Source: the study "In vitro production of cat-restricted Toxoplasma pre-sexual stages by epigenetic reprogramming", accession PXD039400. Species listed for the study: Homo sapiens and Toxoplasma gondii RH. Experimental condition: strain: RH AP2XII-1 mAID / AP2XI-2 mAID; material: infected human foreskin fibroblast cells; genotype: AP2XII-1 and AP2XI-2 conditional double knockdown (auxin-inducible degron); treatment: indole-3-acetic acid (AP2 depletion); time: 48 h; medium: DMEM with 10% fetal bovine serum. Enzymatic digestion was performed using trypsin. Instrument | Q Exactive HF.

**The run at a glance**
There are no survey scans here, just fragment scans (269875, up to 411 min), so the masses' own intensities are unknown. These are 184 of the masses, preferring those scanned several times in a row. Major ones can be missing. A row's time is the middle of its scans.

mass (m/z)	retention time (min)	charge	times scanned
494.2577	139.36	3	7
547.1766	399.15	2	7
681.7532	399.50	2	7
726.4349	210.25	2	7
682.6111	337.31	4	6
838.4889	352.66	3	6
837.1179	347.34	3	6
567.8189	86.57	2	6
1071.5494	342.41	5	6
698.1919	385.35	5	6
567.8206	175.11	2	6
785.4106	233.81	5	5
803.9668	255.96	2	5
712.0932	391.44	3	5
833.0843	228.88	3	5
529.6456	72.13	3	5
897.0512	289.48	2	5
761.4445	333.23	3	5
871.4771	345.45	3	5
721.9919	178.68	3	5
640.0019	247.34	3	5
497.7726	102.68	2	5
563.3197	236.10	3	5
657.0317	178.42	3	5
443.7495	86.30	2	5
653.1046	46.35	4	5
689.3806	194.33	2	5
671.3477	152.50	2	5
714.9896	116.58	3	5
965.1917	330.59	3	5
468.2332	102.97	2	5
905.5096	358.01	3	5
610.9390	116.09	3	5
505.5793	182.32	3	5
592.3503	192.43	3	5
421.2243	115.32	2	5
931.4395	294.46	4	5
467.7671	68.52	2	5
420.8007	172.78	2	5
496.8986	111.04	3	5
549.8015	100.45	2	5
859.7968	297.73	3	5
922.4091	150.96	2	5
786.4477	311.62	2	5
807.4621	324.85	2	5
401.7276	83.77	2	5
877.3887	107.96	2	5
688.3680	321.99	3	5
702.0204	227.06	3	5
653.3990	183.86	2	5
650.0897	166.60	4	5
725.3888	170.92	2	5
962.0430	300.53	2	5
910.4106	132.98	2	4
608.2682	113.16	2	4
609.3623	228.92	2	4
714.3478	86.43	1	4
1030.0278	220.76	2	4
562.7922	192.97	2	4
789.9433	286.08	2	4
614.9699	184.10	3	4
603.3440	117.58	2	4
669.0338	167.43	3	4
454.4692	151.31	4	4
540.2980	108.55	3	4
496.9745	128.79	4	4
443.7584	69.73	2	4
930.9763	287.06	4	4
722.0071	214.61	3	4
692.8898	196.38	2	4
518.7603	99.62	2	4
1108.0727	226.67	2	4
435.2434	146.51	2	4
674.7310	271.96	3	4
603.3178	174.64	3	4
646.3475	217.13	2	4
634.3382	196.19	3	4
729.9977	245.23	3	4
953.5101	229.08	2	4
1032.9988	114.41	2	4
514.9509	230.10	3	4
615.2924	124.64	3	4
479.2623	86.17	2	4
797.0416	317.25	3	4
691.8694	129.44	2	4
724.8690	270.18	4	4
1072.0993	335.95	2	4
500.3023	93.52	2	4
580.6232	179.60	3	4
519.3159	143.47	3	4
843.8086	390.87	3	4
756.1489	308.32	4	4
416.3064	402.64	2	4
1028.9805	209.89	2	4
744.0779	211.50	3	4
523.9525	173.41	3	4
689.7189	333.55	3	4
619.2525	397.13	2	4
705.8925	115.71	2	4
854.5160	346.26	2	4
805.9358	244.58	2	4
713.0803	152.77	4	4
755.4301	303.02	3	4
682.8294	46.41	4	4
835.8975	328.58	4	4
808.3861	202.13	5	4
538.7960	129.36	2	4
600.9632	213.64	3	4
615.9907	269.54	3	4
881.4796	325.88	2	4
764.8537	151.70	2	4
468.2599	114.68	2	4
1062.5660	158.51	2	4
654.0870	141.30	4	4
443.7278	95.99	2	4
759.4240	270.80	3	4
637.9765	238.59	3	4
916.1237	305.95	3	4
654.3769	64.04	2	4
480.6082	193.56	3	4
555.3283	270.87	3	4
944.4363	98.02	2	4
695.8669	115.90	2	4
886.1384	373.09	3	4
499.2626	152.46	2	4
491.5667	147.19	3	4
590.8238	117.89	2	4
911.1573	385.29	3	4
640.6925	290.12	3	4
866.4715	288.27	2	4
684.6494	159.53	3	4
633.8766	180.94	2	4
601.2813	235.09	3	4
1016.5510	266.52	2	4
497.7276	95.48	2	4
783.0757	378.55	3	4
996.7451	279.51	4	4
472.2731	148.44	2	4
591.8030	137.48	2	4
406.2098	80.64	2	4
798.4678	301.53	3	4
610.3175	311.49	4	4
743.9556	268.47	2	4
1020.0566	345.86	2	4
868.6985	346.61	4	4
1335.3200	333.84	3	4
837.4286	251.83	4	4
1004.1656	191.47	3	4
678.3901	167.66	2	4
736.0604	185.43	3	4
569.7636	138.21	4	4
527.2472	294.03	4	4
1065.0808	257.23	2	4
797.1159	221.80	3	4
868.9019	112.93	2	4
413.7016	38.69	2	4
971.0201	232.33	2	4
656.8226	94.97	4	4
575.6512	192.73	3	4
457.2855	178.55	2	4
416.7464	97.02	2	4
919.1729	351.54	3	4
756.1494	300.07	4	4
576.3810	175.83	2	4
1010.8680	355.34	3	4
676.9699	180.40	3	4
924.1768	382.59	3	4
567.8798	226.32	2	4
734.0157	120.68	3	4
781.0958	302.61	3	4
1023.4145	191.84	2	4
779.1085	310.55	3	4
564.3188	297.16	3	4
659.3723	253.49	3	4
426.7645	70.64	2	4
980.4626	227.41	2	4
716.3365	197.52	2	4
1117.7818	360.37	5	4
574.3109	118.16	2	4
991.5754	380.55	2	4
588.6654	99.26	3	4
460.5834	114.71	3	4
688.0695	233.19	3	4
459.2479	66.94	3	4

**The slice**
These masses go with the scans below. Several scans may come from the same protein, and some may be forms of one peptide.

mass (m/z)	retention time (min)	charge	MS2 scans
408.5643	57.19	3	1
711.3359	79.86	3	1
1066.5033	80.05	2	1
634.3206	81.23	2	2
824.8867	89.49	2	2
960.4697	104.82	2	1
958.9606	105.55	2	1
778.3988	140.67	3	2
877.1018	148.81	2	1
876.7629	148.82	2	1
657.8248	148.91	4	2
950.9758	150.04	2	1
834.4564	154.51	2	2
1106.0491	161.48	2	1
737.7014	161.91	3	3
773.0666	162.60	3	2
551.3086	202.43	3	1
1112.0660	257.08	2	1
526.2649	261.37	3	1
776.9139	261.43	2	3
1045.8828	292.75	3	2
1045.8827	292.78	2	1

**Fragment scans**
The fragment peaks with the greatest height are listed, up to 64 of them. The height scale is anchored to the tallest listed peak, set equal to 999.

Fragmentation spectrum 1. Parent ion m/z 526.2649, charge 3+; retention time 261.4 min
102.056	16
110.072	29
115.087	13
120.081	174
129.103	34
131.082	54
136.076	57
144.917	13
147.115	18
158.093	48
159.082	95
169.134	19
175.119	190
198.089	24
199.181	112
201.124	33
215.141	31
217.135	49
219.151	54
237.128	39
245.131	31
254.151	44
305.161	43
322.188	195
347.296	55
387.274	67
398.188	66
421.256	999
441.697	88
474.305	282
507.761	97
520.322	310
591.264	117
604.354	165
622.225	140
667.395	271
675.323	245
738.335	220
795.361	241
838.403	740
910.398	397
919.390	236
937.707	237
Fragment ions: immonium F (120.081), y1-NH3 (158.093), y1 (175.119), a2 (199.181), y2-NH3 (305.161), y2 (322.188), y3 (421.256), y4 (520.322), y5 (667.395), b6 (738.335), b7 (795.361), b8 (910.398)
Plausible peptides: {"LLPFQDGDFVVFR plus an aluminium ion in place of three protons (+23.958 Da), site not determined": "high"}

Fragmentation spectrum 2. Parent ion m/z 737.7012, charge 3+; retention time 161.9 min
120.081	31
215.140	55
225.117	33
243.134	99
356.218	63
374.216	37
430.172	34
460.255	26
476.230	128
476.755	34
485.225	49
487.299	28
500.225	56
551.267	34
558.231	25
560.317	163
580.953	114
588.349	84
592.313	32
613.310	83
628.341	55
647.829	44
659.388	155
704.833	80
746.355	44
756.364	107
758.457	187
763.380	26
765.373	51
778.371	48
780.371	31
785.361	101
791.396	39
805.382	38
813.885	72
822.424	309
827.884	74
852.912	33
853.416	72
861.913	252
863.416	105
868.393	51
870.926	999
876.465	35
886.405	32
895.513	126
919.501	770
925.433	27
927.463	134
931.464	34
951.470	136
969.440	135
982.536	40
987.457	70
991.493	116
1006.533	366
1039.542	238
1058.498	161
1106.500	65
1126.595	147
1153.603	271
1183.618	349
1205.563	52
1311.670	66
Fragment ions: immonium F (120.081), y9 2+ (460.255), b9-H2O 2+ (485.225), b4 (500.225), y6 (560.317), b5 (613.310), y7 (659.388), b7 (785.361), b8-H2O (868.393), b8 (886.405), y9 (919.501), b9-H2O (969.440), b9 (987.457), y10 (1006.533), b10 (1058.498), y11 (1153.603), b11 (1205.563)
Plausible peptides: {"HSFQIGDTTAFSPYVSGGIAR": "very high"}

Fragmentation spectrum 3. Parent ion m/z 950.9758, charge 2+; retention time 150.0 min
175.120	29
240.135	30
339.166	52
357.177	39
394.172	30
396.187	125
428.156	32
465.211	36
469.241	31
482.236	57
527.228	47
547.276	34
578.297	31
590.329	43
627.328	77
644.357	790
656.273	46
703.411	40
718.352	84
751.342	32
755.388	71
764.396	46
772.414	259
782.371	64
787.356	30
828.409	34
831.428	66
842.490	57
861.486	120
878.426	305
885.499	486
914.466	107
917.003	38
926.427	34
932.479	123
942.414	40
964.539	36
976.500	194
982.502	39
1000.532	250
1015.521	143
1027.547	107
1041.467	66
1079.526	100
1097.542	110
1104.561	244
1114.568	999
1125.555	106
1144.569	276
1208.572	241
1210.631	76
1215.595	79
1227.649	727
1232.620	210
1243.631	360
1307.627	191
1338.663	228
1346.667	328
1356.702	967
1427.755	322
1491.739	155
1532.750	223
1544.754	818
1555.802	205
Fragment ions: y1 (175.120), b3-H2O (339.166), b3 (357.177), b4-H2O (396.187), b5-H2O (527.228), y5-NH3 (627.328), y5 (644.357), b6-H2O (656.273), y6-NH3 (755.388), y6 (772.414), b7 (787.356), y14-NH3 2+ (828.409), y7 (885.499), y8-H2O (982.502), y8 (1000.532), y9-NH3 (1097.542), y9 (1114.568), y10-NH3 (1210.631), y10 (1227.649), y11 (1356.702), y13 (1544.754)
Plausible peptides: {"EVQGMEINDLQPMQIR": "high"}
Likely interfering peptide: NPAQALVEM(ox)TLAEQQSR, 2+, precursor 951.48. Ions: b5 (482.236), y6 (718.352), y7 (831.428), y8 (932.479), y11 (1307.627), y13 (1491.739)

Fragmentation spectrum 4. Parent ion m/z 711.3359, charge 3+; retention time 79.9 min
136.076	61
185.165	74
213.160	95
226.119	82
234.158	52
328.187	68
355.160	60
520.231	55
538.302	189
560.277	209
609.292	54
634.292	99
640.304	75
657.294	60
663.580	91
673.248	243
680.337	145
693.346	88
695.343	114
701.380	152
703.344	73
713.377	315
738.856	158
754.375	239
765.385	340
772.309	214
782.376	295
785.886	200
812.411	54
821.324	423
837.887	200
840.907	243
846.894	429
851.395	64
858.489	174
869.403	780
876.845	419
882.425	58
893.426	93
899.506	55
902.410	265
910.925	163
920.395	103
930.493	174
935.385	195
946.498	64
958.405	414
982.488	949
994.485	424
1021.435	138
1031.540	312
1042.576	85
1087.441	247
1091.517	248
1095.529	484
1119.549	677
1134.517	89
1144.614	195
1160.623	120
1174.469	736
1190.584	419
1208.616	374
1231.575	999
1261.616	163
Fragment ions: immonium Y (136.076), internal PQE (355.160), y4 (538.302), y9 2+ (560.277), y13 2+ (695.343), y14 2+ (738.856), y6 (754.375), y15 2+ (782.376), y16-H2O 2+ (837.887), y16 2+ (846.894), y7-H2O (851.395), y7 (869.403), y17-NH3 2+ (902.410), y17 2+ (910.925), y8 (982.488), y9 (1119.549), y10 (1190.584), y11 (1261.616)
Plausible peptides: {"(ac)-ATPQESSGAAAHIDTDLYSR": "very high"}

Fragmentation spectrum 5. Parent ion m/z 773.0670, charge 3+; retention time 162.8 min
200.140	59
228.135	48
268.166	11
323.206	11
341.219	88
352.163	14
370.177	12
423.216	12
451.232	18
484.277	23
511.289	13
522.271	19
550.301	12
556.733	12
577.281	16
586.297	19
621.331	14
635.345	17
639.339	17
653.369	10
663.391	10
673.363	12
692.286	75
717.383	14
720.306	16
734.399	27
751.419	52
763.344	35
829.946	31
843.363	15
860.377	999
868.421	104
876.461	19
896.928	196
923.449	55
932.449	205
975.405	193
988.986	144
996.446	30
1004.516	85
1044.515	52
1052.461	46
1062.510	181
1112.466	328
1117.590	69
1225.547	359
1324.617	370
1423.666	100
Fragment ions: a2 (200.140), b2 (228.135), b3-H2O (323.206), b3 (341.219), internal PNTVV (511.289), y9 2+ (556.733), y5 (692.286), y7 (860.377), y15 2+ (868.421), y16 2+ (896.928), y17-H2O 2+ (923.449), y17 2+ (932.449), y8 (975.405), y18 2+ (988.986), y9 (1112.466), y10 (1225.547), y11 (1324.617)
Plausible peptides: {"NLILAGPNTVVLHDPAPC(cam)EMR": "very high"}

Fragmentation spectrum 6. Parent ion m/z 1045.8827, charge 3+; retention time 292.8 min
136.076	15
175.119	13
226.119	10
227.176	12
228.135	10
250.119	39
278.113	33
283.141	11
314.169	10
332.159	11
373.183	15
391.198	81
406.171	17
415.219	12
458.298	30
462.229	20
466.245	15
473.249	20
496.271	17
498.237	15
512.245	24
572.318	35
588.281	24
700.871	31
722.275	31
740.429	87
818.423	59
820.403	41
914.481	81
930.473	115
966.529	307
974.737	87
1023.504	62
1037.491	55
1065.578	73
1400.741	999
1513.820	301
Fragment ions: immonium Y (136.076), y1 (175.119), internal LN (228.135), a2 (250.119), b2 (278.113), internal LAE (314.169), b3-H2O (373.183), b3 (391.198), internal NQY (406.171), internal VTVD (415.219), b4 (462.229), y12 2+ (700.871), y8-NH3 (914.481), y12 (1400.741), y13 (1513.820)
Plausible peptides: {"NYLAELNQYVTVDVLPDEKLTQEVVSR": "high"}

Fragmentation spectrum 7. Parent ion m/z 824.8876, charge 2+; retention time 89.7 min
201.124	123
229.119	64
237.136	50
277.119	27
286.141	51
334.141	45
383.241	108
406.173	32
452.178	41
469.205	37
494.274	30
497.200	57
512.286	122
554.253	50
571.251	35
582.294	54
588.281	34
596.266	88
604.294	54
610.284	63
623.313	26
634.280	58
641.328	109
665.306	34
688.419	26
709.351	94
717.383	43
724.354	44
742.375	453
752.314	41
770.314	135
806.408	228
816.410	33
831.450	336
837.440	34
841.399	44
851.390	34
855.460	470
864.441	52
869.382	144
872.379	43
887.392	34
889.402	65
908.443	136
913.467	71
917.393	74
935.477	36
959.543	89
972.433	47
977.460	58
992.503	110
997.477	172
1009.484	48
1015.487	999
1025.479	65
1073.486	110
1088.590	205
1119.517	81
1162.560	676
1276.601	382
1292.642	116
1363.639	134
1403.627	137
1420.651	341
Fragment ions: a2 (201.124), b2 (229.119), internal HV (237.136), b3 (286.141), y3 (383.241), internal GSNF (406.173), b5-H2O (469.205), y4-H2O (494.274), internal TEEH (497.200), y4 (512.286), y5-H2O (623.313), b6 (634.280), y5 (641.328), y6 (742.375), y7 (855.460), y8-H2O (997.477), y8 (1015.487), y9 (1162.560), y10 (1276.601), y11 (1363.639), y12-NH3 (1403.627), y12 (1420.651)
Plausible peptides: {"DLGSNFC(cam)LTEEHVK": "very high"}

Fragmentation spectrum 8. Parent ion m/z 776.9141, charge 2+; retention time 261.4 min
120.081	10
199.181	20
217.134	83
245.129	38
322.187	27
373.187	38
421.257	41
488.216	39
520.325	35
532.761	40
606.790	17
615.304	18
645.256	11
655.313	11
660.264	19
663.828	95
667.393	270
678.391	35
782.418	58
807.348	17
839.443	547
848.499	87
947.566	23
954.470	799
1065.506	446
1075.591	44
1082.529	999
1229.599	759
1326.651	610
Against scan 1, the neutral mass is about 23.96 Da lighter. The peaks in common include scan 1's y2, y3, y4 and y5.
Fragment ions: immonium F (120.081), a2 (199.181), internal PF-CO (217.134), internal PF (245.129), y2 (322.187), internal PFQ (373.187), y3 (421.257), internal PFQD (488.216), y4 (520.325), y9-H2O 2+ (532.761), y10-NH3 2+ (606.790), y10 2+ (615.304), y11-NH3 2+ (655.313), internal PFQDGD (660.264), y11 2+ (663.828), y5 (667.393), y6 (782.418), y7 (839.443), y8 (954.470), y9-NH3 (1065.506), y9 (1082.529), y10 (1229.599), y11 (1326.651)
Plausible peptides: {"LLPFQDGDFVVFR": "very high"}

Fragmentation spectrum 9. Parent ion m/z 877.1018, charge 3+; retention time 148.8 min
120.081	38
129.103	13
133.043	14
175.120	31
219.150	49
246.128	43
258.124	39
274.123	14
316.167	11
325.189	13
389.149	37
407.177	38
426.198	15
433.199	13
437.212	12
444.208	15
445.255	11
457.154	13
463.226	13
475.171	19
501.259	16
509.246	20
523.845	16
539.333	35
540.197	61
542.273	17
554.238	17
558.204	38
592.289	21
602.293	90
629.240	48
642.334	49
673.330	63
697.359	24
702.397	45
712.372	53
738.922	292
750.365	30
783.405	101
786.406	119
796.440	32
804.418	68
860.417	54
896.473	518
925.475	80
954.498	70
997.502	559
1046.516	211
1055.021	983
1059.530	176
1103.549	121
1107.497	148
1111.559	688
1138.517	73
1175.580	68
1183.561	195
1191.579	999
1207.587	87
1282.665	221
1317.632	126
Fragment ions: immonium F (120.081), immonium C(cam) (133.043), y1 (175.120), a2 (219.150), internal C(cam)L-CO (246.128), internal C(cam)L (274.123), internal C(cam)LD (389.149), b3 (407.177), y4 (542.273), y6 (712.372), y13 2+ (738.922), y7 (783.405), y16 2+ (896.473), y18 2+ (997.502), y19-NH3 2+ (1046.516), y19 2+ (1055.021), y20 2+ (1111.559), y21 2+ (1191.579)
Plausible peptides: {"FVC(cam)LDSDGEEPREVIVAGITHER as its M+1 isotope": "high"}

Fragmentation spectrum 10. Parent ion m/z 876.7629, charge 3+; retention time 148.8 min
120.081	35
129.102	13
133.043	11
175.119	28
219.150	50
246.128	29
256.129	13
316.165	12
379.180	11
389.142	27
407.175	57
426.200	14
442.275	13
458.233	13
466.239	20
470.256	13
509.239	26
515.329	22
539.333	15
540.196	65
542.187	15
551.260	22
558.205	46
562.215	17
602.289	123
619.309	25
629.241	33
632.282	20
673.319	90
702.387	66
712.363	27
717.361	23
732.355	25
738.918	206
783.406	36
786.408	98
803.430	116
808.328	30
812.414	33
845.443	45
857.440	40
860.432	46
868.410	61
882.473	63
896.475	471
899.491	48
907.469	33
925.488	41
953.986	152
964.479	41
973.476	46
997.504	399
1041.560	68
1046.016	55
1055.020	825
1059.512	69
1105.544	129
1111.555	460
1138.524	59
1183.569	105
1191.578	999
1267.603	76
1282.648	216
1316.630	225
Fragment ions: immonium F (120.081), immonium C(cam) (133.043), y1 (175.119), a2 (219.150), a3 (379.180), b3 (407.175), y6 (712.363), y13 2+ (738.918), y7 (783.406), y14 2+ (803.430), y8 (882.473), y16 2+ (896.475), y17 2+ (953.986), y18 2+ (997.504), y19-H2O 2+ (1046.016), y19 2+ (1055.020), y20 2+ (1111.555), y21 2+ (1191.578)
Plausible peptides: {"FVC(cam)LDSDGEEPREVIVAGITHER": "very high"}

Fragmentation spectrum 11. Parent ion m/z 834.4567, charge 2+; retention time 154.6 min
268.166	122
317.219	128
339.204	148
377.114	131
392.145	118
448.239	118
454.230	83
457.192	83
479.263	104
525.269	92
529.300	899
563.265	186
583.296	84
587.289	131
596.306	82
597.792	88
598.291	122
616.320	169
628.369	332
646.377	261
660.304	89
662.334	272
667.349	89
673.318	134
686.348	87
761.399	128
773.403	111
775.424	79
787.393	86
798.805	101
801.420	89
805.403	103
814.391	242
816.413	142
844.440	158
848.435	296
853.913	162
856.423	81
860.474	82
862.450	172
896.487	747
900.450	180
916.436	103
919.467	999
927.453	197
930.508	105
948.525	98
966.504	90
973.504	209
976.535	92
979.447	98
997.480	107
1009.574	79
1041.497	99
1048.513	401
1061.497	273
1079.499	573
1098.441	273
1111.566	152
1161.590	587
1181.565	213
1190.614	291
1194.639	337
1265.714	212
Fragment ions: b3 (268.166), y3 (317.219), b4 (339.204), y5 (529.300), b7 (596.306), y6 (628.369), b8 (667.349), y13-CH4SO (1265.714)
Plausible peptides: {"APVAAGEAM(ox)LIVPDLGK": "very high"}

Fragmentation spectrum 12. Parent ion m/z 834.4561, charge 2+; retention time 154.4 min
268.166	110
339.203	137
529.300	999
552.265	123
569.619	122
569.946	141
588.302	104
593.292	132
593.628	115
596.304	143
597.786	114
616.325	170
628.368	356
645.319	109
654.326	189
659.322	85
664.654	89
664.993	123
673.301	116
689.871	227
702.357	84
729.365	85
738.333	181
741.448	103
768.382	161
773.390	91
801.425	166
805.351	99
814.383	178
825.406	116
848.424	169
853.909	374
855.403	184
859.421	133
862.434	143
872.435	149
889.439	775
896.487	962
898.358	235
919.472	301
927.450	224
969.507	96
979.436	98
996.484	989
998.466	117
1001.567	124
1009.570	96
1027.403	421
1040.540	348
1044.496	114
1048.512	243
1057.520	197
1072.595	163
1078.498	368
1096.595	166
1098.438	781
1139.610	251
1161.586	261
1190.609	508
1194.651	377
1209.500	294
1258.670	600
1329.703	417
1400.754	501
Same precursor as scan 11 and at about the same time. Recurring here: scan 11's b3, b4, b7, y5 and y6.
Fragment ions: b3 (268.166), b4 (339.203), y5 (529.300), b7 (596.304), y6 (628.368), y7 (741.448), b9 (814.383), b10 (927.450), y9 (1001.567), b11 (1040.540), y10 (1072.595), b12 (1139.610), y12 (1258.670), y13 (1329.703), y14 (1400.754)
Plausible peptides: {"APVAAGEAM(ox)LIVPDLGK": "very high"}

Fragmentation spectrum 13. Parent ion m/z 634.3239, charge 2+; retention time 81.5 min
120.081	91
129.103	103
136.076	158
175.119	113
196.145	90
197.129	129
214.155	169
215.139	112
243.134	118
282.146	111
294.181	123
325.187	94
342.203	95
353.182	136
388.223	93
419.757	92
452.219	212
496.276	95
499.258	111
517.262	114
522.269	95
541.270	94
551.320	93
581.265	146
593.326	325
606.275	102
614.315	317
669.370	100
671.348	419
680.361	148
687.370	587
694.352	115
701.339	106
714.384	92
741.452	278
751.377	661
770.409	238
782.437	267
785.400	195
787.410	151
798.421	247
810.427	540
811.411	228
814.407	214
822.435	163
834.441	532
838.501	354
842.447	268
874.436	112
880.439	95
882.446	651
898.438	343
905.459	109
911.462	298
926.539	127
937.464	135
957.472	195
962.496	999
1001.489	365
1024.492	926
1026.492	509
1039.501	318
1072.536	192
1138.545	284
Fragment ions: immonium F (120.081), y1-H2O (129.103), a2 (214.155), b3-NH3 (282.146), b4-NH3 (353.182), y4-CH4SO (388.223), y4 (452.219), b5-H2O (499.258), y5-CH4SO (517.262), y5 (581.265), b7-H2O (669.370), b7 (687.370), y6 (694.352), y7 (751.377), b8-H2O (798.421), y8-CH4SO (834.441), y8-H2O (880.439), y8 (898.438), y10-CH4SO (962.496), y10 (1026.492)
Plausible peptides: {"QIGAFGLETM(ox)GK": "very high"}

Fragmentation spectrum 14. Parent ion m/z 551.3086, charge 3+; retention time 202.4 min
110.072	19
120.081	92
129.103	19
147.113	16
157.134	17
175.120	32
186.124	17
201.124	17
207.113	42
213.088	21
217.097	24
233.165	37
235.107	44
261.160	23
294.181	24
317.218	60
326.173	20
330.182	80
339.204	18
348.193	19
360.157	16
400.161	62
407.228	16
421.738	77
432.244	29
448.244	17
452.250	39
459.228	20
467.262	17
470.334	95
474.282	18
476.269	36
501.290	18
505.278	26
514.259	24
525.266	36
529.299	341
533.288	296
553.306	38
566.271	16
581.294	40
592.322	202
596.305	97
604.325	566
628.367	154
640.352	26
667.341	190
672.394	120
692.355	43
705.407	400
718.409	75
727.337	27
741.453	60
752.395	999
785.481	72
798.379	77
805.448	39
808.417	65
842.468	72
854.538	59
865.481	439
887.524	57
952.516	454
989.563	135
Relative to scan 12, the neutral mass is about 15.99 Da lighter. The peaks in common include that scan's b4, b7, y5, y6 and y7. Moved by the same mass: that scan's b9 to 798.379.
Fragment ions: y1-H2O (129.103), y1 (147.113), y2-H2O (186.124), y3 (317.218), b4 (339.204), y4 (432.244), b6 (467.262), y5 (529.299), b7 (596.305), y6 (628.367), b8 (667.341), y7 (741.453), b9 (798.379), y8 (854.538)
Plausible peptides: {"APVAAGEAMLIVPDLGK": "very high"}
Likely interfering peptide: FSLFAGGMLR, 2+, precursor 549.79. Ions: y1 (175.120), b2 (235.107), b3 (348.193), y4 (476.269), y5 (533.288), y6 (604.325)

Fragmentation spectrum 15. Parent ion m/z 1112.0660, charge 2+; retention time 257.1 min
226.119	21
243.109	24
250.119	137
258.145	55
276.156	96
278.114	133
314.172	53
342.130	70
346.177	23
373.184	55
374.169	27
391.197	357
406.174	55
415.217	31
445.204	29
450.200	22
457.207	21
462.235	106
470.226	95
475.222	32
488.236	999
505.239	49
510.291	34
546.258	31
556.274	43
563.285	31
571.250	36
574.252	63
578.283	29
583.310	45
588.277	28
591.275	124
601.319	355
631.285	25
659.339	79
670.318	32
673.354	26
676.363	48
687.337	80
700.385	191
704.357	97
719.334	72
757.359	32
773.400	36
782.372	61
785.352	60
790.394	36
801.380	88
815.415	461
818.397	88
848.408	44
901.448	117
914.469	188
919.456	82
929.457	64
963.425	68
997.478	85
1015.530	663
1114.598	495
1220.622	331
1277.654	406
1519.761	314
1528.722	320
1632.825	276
Relative to scan 6, the neutral mass is about 912.51 Da lighter. Shared peaks include that scan's b2, b3 and b4. Shifted by that mass: that scan's y12 to 488.236 (y4 here), y13 to 601.319 (y5 here).
Fragment ions: internal NQ (243.109), a2 (250.119), y2-H2O (258.145), y2 (276.156), b2 (278.114), internal LAE (314.172), internal PDE (342.130), b3-H2O (373.184), b3-NH3 (374.169), b3 (391.197), internal NQY (406.174), internal VTVD (415.217), b4-NH3 (445.204), b4 (462.235), y4-H2O (470.226), y4 (488.236), internal NQYV (505.239), a5 (563.285), b5-NH3 (574.252), y5-H2O (583.310), b5 (591.275), y5 (601.319), a6 (676.363), b6-NH3 (687.337), y6 (700.385), b6 (704.357), b7-NH3 (801.380), y7 (815.415), b7 (818.397), y8 (914.469), y9 (1015.530), y10 (1114.598), y11 (1277.654), y13 (1519.761), y14 (1632.825)
Plausible peptides: {"NYLAELNQYVTVDVLPDEK": "very high"}

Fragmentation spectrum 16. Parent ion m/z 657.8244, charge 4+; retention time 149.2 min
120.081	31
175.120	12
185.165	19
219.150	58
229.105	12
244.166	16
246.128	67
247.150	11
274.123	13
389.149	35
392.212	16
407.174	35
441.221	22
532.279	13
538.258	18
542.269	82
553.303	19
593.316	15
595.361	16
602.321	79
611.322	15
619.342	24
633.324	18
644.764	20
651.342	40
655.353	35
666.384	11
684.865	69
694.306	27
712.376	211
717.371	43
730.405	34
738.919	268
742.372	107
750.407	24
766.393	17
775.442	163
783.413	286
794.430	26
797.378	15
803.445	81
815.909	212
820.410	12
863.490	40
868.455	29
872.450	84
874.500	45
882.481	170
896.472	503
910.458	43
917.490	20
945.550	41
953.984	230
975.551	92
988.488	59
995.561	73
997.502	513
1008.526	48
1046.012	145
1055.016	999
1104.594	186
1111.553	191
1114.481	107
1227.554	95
Same neutral mass as scan 10, at another charge and at about the same time. The peaks in common include scan 10's y8, y13 2+, y14 2+, y16 2+, y17 2+, y18 2+, y19 2+ and y20 2+.
Fragment ions: immonium F (120.081), y1 (175.120), a2 (219.150), internal C(cam)L-CO (246.128), internal C(cam)L (274.123), internal C(cam)LD (389.149), y7 2+ (392.212), b3 (407.174), y3 (441.221), y4 (542.269), internal PREVI (595.361), y5 (655.353), b12-H2O 2+ (694.306), y6 (712.376), y13-NH3 2+ (730.405), y13 2+ (738.919), y7-NH3 (766.393), y7 (783.413), y14-H2O 2+ (794.430), y14 2+ (803.445), y8 (882.481), y16 2+ (896.472), y17 2+ (953.984), y18-H2O 2+ (988.488), y9 (995.561), y18 2+ (997.502), y19-H2O 2+ (1046.012), y19 2+ (1055.016), y20 2+ (1111.553)
Plausible peptides: {"FVC(cam)LDSDGEEPREVIVAGITHER": "very high"}

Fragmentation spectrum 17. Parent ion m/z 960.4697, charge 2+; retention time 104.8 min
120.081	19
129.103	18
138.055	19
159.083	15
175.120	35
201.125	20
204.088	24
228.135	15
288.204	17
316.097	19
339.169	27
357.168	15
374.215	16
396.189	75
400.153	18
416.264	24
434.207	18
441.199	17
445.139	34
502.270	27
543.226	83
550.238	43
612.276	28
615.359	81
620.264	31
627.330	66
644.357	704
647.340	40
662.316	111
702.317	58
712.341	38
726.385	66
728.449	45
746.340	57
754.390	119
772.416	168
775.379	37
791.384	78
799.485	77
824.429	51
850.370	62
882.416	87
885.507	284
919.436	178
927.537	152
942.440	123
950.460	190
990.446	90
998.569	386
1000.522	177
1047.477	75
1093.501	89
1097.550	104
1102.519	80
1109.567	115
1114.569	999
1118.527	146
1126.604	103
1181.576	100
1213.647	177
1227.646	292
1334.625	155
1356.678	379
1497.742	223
Fragment ions: y1 (175.120), a2 (201.125), internal VQ (228.135), y2 (288.204), b3-H2O (339.169), b4-H2O (396.189), y3 (416.264), b5-H2O (543.226), y5-NH3 (627.330), y5 (644.357), y6 (772.416), y7 (885.507), p-NH3 2+ (950.460), y8 (1000.522), y9-NH3 (1097.550), y9 (1114.569), y10 (1227.646), y11 (1356.678)
Plausible peptides: {"EVQGM(ox)EINDLQPMQIR as its M+3 isotope": "very high"}

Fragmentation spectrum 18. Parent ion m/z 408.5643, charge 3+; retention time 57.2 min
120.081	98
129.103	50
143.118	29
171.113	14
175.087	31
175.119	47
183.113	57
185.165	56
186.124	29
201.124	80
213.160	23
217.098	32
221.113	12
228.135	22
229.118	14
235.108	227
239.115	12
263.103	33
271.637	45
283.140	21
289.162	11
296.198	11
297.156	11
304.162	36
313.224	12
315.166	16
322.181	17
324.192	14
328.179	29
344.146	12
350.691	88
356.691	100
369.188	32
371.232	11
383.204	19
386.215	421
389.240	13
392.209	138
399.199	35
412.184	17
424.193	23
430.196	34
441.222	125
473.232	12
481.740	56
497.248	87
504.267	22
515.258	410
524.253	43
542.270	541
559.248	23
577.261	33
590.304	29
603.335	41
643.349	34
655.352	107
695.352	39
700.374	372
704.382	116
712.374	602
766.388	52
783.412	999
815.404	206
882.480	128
Against scan 10, the neutral mass is about 1404.60 Da lighter. Shared peaks include scan 10's y1, y6, y7 and y8.
Fragment ions: internal VA-CO (143.118), internal VA (171.113), y1 (175.119), internal VI-CO (185.165), a2 (201.124), internal VI (213.160), y3 2+ (221.113), internal VAG (228.135), b2 (229.118), internal TH (239.115), y4 2+ (271.637), y2 (304.162), b3-H2O (324.192), y5 2+ (328.179), y6 2+ (356.691), y7-H2O 2+ (383.204), y7 2+ (392.209), y3-NH3 (424.193), y3 (441.222), y4-H2O (524.253), y4 (542.270), y5 (655.352), y6-NH3 (695.352), y6 (712.374), y7-NH3 (766.388), y7 (783.412), y8 (882.480)
Plausible peptides: {"EVIVAGITHER": "very high"}

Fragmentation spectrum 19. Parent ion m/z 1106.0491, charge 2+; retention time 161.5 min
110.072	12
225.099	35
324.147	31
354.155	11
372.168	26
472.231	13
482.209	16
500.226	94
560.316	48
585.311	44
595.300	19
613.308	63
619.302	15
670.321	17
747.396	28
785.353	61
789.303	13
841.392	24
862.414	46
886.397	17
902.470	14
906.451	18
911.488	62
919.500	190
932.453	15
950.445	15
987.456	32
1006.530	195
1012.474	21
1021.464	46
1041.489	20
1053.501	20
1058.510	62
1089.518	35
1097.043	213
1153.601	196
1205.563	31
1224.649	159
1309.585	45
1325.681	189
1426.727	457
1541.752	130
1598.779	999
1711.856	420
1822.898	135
Same neutral mass as scan 2, in a different charge state and at about the same time. Recurring here: scan 2's b8, b9, b10, b11, y6, y9, y10 and y11.
Fragment ions: immonium H (110.072), b2 (225.099), b3-H2O (354.155), b3 (372.168), a4 (472.231), b4-H2O (482.209), b4 (500.226), y6 (560.316), a5 (585.311), b5-H2O (595.300), b5 (613.308), b6 (670.321), b7 (785.353), b8 (886.397), y9-NH3 (902.470), y9 (919.500), b9 (987.456), y10 (1006.530), b10 (1058.510), p-H2O 2+ (1097.043), y11 (1153.601), b11 (1205.563), y12 (1224.649), y13 (1325.681), y14 (1426.727), y15 (1541.752), y16 (1598.779), y17 (1711.856), y18-NH3 (1822.898)
Plausible peptides: {"HSFQIGDTTAFSPYVSGGIAR": "very high"}

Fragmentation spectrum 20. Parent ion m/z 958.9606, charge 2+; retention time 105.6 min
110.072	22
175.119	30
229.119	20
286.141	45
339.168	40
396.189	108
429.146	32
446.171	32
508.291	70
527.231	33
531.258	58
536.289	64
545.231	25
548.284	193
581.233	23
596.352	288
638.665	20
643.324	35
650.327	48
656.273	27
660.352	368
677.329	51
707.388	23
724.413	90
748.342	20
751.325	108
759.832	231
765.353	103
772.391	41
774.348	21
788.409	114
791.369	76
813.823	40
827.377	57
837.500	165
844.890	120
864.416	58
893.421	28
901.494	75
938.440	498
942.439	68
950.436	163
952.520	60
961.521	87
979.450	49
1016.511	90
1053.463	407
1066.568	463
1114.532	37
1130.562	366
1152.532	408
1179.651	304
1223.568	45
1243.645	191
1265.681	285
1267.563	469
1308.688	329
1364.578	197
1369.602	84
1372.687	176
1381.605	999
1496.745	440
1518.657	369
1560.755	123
Against scan 3, this peptide measures about 15.97 Da heavier. Recurring here: scan 3's y1. Shifted by that mass: that scan's y8 to 1016.511, y9 to 1130.562, y10 to 1243.645, y11 to 1372.687, y13 to 1560.755.
Fragment ions: y1 (175.119), b2 (229.119), b3-H2O (339.168), b4-H2O (396.189), internal QGME (446.171), b5-H2O (527.231), y5-CH4SO (596.352), y5-NH3 (643.324), b6-H2O (656.273), y5 (660.352), y6-CH4SO (724.413), y6 (788.409), y7-CH4SO (837.500), y7 (901.494), y8-CH4SO (952.520), y8 (1016.511), y9-CH4SO (1066.568), y9 (1130.562), y10-CH4SO (1179.651), y10 (1243.645), y11-CH4SO (1308.688), y11 (1372.687), y13-CH4SO (1496.745), y13 (1560.755)
Plausible peptides: {"EVQGMEINDLQPM(ox)QIR": "high"}
Likely interfering peptide: VEGLHNDVDFNEPFER, 2+, precursor 958.94. Ions: b3 (286.141), y4 (548.284), b6 (650.327), y5 (677.329), b7 (765.353), y6 (791.369), b8 (864.416), y7 (938.440), b9 (979.450), y8 (1053.463), y9 (1152.532), y10 (1267.563), b12 (1369.602), y11 (1381.605), y12 (1518.657)

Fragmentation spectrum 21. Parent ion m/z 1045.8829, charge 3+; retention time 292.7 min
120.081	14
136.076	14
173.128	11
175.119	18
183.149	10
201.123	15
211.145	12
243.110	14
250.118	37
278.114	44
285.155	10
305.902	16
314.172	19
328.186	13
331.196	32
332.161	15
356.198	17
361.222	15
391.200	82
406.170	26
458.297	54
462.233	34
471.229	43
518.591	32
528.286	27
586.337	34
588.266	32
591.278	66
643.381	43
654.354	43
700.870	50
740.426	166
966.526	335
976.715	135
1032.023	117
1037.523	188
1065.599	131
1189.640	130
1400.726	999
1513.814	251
Same precursor as scan 6 and at about the same time. Recurring here: scan 6's b2, b3, b4, y1, y12, y12 2+ and y13.
Fragment ions: immonium Y (136.076), internal VT-CO (173.128), y1 (175.119), internal LP-CO (183.149), internal VT (201.123), internal LP (211.145), internal NQ (243.110), a2 (250.118), b2 (278.114), internal LAE (314.172), internal DVL (328.186), y3 (361.222), b3 (391.200), internal NQY (406.170), b4 (462.233), b5 (591.278), y12 2+ (700.870), y12 (1400.726), y13 (1513.814)
Plausible peptides: {"NYLAELNQYVTVDVLPDEKLTQEVVSR": "high"}

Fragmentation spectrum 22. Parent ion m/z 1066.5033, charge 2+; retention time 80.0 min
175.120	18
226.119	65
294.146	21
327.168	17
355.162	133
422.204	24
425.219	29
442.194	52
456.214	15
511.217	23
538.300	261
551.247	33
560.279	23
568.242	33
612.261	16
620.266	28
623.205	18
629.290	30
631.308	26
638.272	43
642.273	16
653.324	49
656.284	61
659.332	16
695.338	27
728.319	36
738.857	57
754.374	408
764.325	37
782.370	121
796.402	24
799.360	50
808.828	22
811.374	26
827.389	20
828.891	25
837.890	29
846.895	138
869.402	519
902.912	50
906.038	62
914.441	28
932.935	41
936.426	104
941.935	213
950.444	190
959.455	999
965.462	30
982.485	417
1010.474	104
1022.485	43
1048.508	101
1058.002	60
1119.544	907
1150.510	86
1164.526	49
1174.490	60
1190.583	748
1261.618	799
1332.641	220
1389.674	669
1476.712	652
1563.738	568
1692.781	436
Same neutral mass as scan 4, in a different charge state and at about the same time. Recurring here: scan 4's y8, y9, y10, y11, y13 2+, y14 2+, y15 2+ and y16 2+.
Fragment ions: y1 (175.120), internal PQ (226.119), b3-H2O (294.146), internal TPQ (327.168), internal PQE (355.162), b4-H2O (422.204), y3 (425.219), internal PQES (442.194), y4 (538.300), b5-H2O (551.247), y11 2+ (631.308), b6-H2O (638.272), y5 (653.324), b6 (656.284), y13 2+ (695.338), y14 2+ (738.857), y6 (754.374), y15 2+ (782.370), y16-H2O 2+ (837.890), y16 2+ (846.895), y7 (869.402), y18-H2O 2+ (950.444), y18 2+ (959.455), y8-NH3 (965.462), y8 (982.485), y9 (1119.544), b12 (1150.510), y10 (1190.583), y11 (1261.618), y12 (1332.641), y13 (1389.674), y14 (1476.712), y15 (1563.738), y16 (1692.781)
Plausible peptides: {"(ac)-ATPQESSGAAAHIDTDLYSR": "very high"}

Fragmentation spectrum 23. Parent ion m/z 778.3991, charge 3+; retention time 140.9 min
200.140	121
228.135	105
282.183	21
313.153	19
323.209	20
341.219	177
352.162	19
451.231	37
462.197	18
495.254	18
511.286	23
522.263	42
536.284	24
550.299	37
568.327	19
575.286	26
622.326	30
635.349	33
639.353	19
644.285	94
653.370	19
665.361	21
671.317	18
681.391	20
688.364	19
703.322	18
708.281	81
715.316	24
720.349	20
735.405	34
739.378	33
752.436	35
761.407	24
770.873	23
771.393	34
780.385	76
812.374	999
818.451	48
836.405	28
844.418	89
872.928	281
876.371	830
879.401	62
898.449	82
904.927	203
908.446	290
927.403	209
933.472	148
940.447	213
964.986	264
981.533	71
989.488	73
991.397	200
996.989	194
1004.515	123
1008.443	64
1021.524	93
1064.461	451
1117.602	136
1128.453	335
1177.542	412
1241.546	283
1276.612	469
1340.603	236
Relative to scan 5, this peptide measures about 16.00 Da heavier. Shared peaks include scan 5's b2 and b3. Moved by the same mass: that scan's y5 to 708.281, y7 to 876.371, y8 to 991.397, y9 to 1128.453, y10 to 1241.546.
Fragment ions: a2 (200.140), b2 (228.135), internal PNT (313.153), b3-H2O (323.209), b3 (341.219), internal PNTVV (511.286), y5-CH4SO (644.285), y5 (708.281), y12 2+ (720.349), y13 2+ (770.873), y7-CH4SO (812.374), y16-CH4SO 2+ (872.928), y7 (876.371), y16 2+ (904.927), y17-CH4SO 2+ (908.446), y8-CH4SO (927.403), y17 2+ (940.447), y18-CH4SO 2+ (964.986), y8 (991.397), y18 2+ (996.989), y9-CH4SO (1064.461), y9 (1128.453), y10-CH4SO (1177.542), y10 (1241.546), y11-CH4SO (1276.612), y11 (1340.603)
Plausible peptides: {"NLILAGPNTVVLHDPAPC(cam)EM(ox)R": "very high"}

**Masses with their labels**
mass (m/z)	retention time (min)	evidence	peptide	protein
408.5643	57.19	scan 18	EVIVAGITHER	E1 ubiquitin-activating enzyme (A0A7J6KC41)
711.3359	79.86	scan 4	(ac)-ATPQESSGAAAHIDTDLYSR	E1 ubiquitin-activating enzyme (A0A7J6KC41)
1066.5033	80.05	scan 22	(ac)-ATPQESSGAAAHIDTDLYSR	E1 ubiquitin-activating enzyme (A0A7J6KC41)
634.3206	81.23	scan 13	QIGAFGLETM(ox)GK	E1 ubiquitin-activating enzyme (A0A7J6KC41)
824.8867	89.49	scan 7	DLGSNFC(cam)LTEEHVK	E1 ubiquitin-activating enzyme (A0A7J6KC41)
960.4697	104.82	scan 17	EVQGM(ox)EINDLQPMQIR as its M+3 isotope	E1 ubiquitin-activating enzyme (A0A7J6KC41)
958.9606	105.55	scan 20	EVQGMEINDLQPM(ox)QIR	E1 ubiquitin-activating enzyme (A0A7J6KC41)
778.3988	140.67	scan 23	NLILAGPNTVVLHDPAPC(cam)EM(ox)R	E1 ubiquitin-activating enzyme (A0A7J6KC41)
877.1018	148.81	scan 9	FVC(cam)LDSDGEEPREVIVAGITHER as its M+1 isotope	E1 ubiquitin-activating enzyme (A0A7J6KC41)
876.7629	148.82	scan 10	FVC(cam)LDSDGEEPREVIVAGITHER	E1 ubiquitin-activating enzyme (A0A7J6KC41)
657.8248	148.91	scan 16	FVC(cam)LDSDGEEPREVIVAGITHER	E1 ubiquitin-activating enzyme (A0A7J6KC41)
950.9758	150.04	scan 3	EVQGMEINDLQPMQIR	E1 ubiquitin-activating enzyme (A0A7J6KC41)
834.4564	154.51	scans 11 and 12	APVAAGEAM(ox)LIVPDLGK	E1 ubiquitin-activating enzyme (A0A7J6KC41)
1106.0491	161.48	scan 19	HSFQIGDTTAFSPYVSGGIAR	E1 ubiquitin-activating enzyme (A0A7J6KC41)
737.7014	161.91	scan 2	HSFQIGDTTAFSPYVSGGIAR	E1 ubiquitin-activating enzyme (A0A7J6KC41)
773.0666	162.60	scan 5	NLILAGPNTVVLHDPAPC(cam)EMR	E1 ubiquitin-activating enzyme (A0A7J6KC41)
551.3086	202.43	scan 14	APVAAGEAMLIVPDLGK	E1 ubiquitin-activating enzyme (A0A7J6KC41)
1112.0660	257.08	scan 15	NYLAELNQYVTVDVLPDEK	E1 ubiquitin-activating enzyme (A0A7J6KC41)
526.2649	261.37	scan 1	LLPFQDGDFVVFR and an aluminium ion in place of three protons (+23.958 Da), position not fixed by the fragments	E1 ubiquitin-activating enzyme (A0A7J6KC41)
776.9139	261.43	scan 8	LLPFQDGDFVVFR	E1 ubiquitin-activating enzyme (A0A7J6KC41)
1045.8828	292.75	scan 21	NYLAELNQYVTVDVLPDEKLTQEVVSR	E1 ubiquitin-activating enzyme (A0A7J6KC41)
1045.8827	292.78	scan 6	NYLAELNQYVTVDVLPDEKLTQEVVSR	E1 ubiquitin-activating enzyme (A0A7J6KC41)

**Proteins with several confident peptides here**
- Scans 1, 2, 3, 4, 5, 6, 7, 8, 9, 10, 11, 12, 13, 14, 15, 16, 17, 18, 19, 20, 21, 22 and 23: 12 peptides of E1 ubiquitin-activating enzyme (TGRH88_014940, A0A7J6KC41, Toxoplasma gondii). These scans cover residues 2-33, 54-88, 99-125, 175-197, 208-236, 241-261 and 280-296 of its 1092 residues.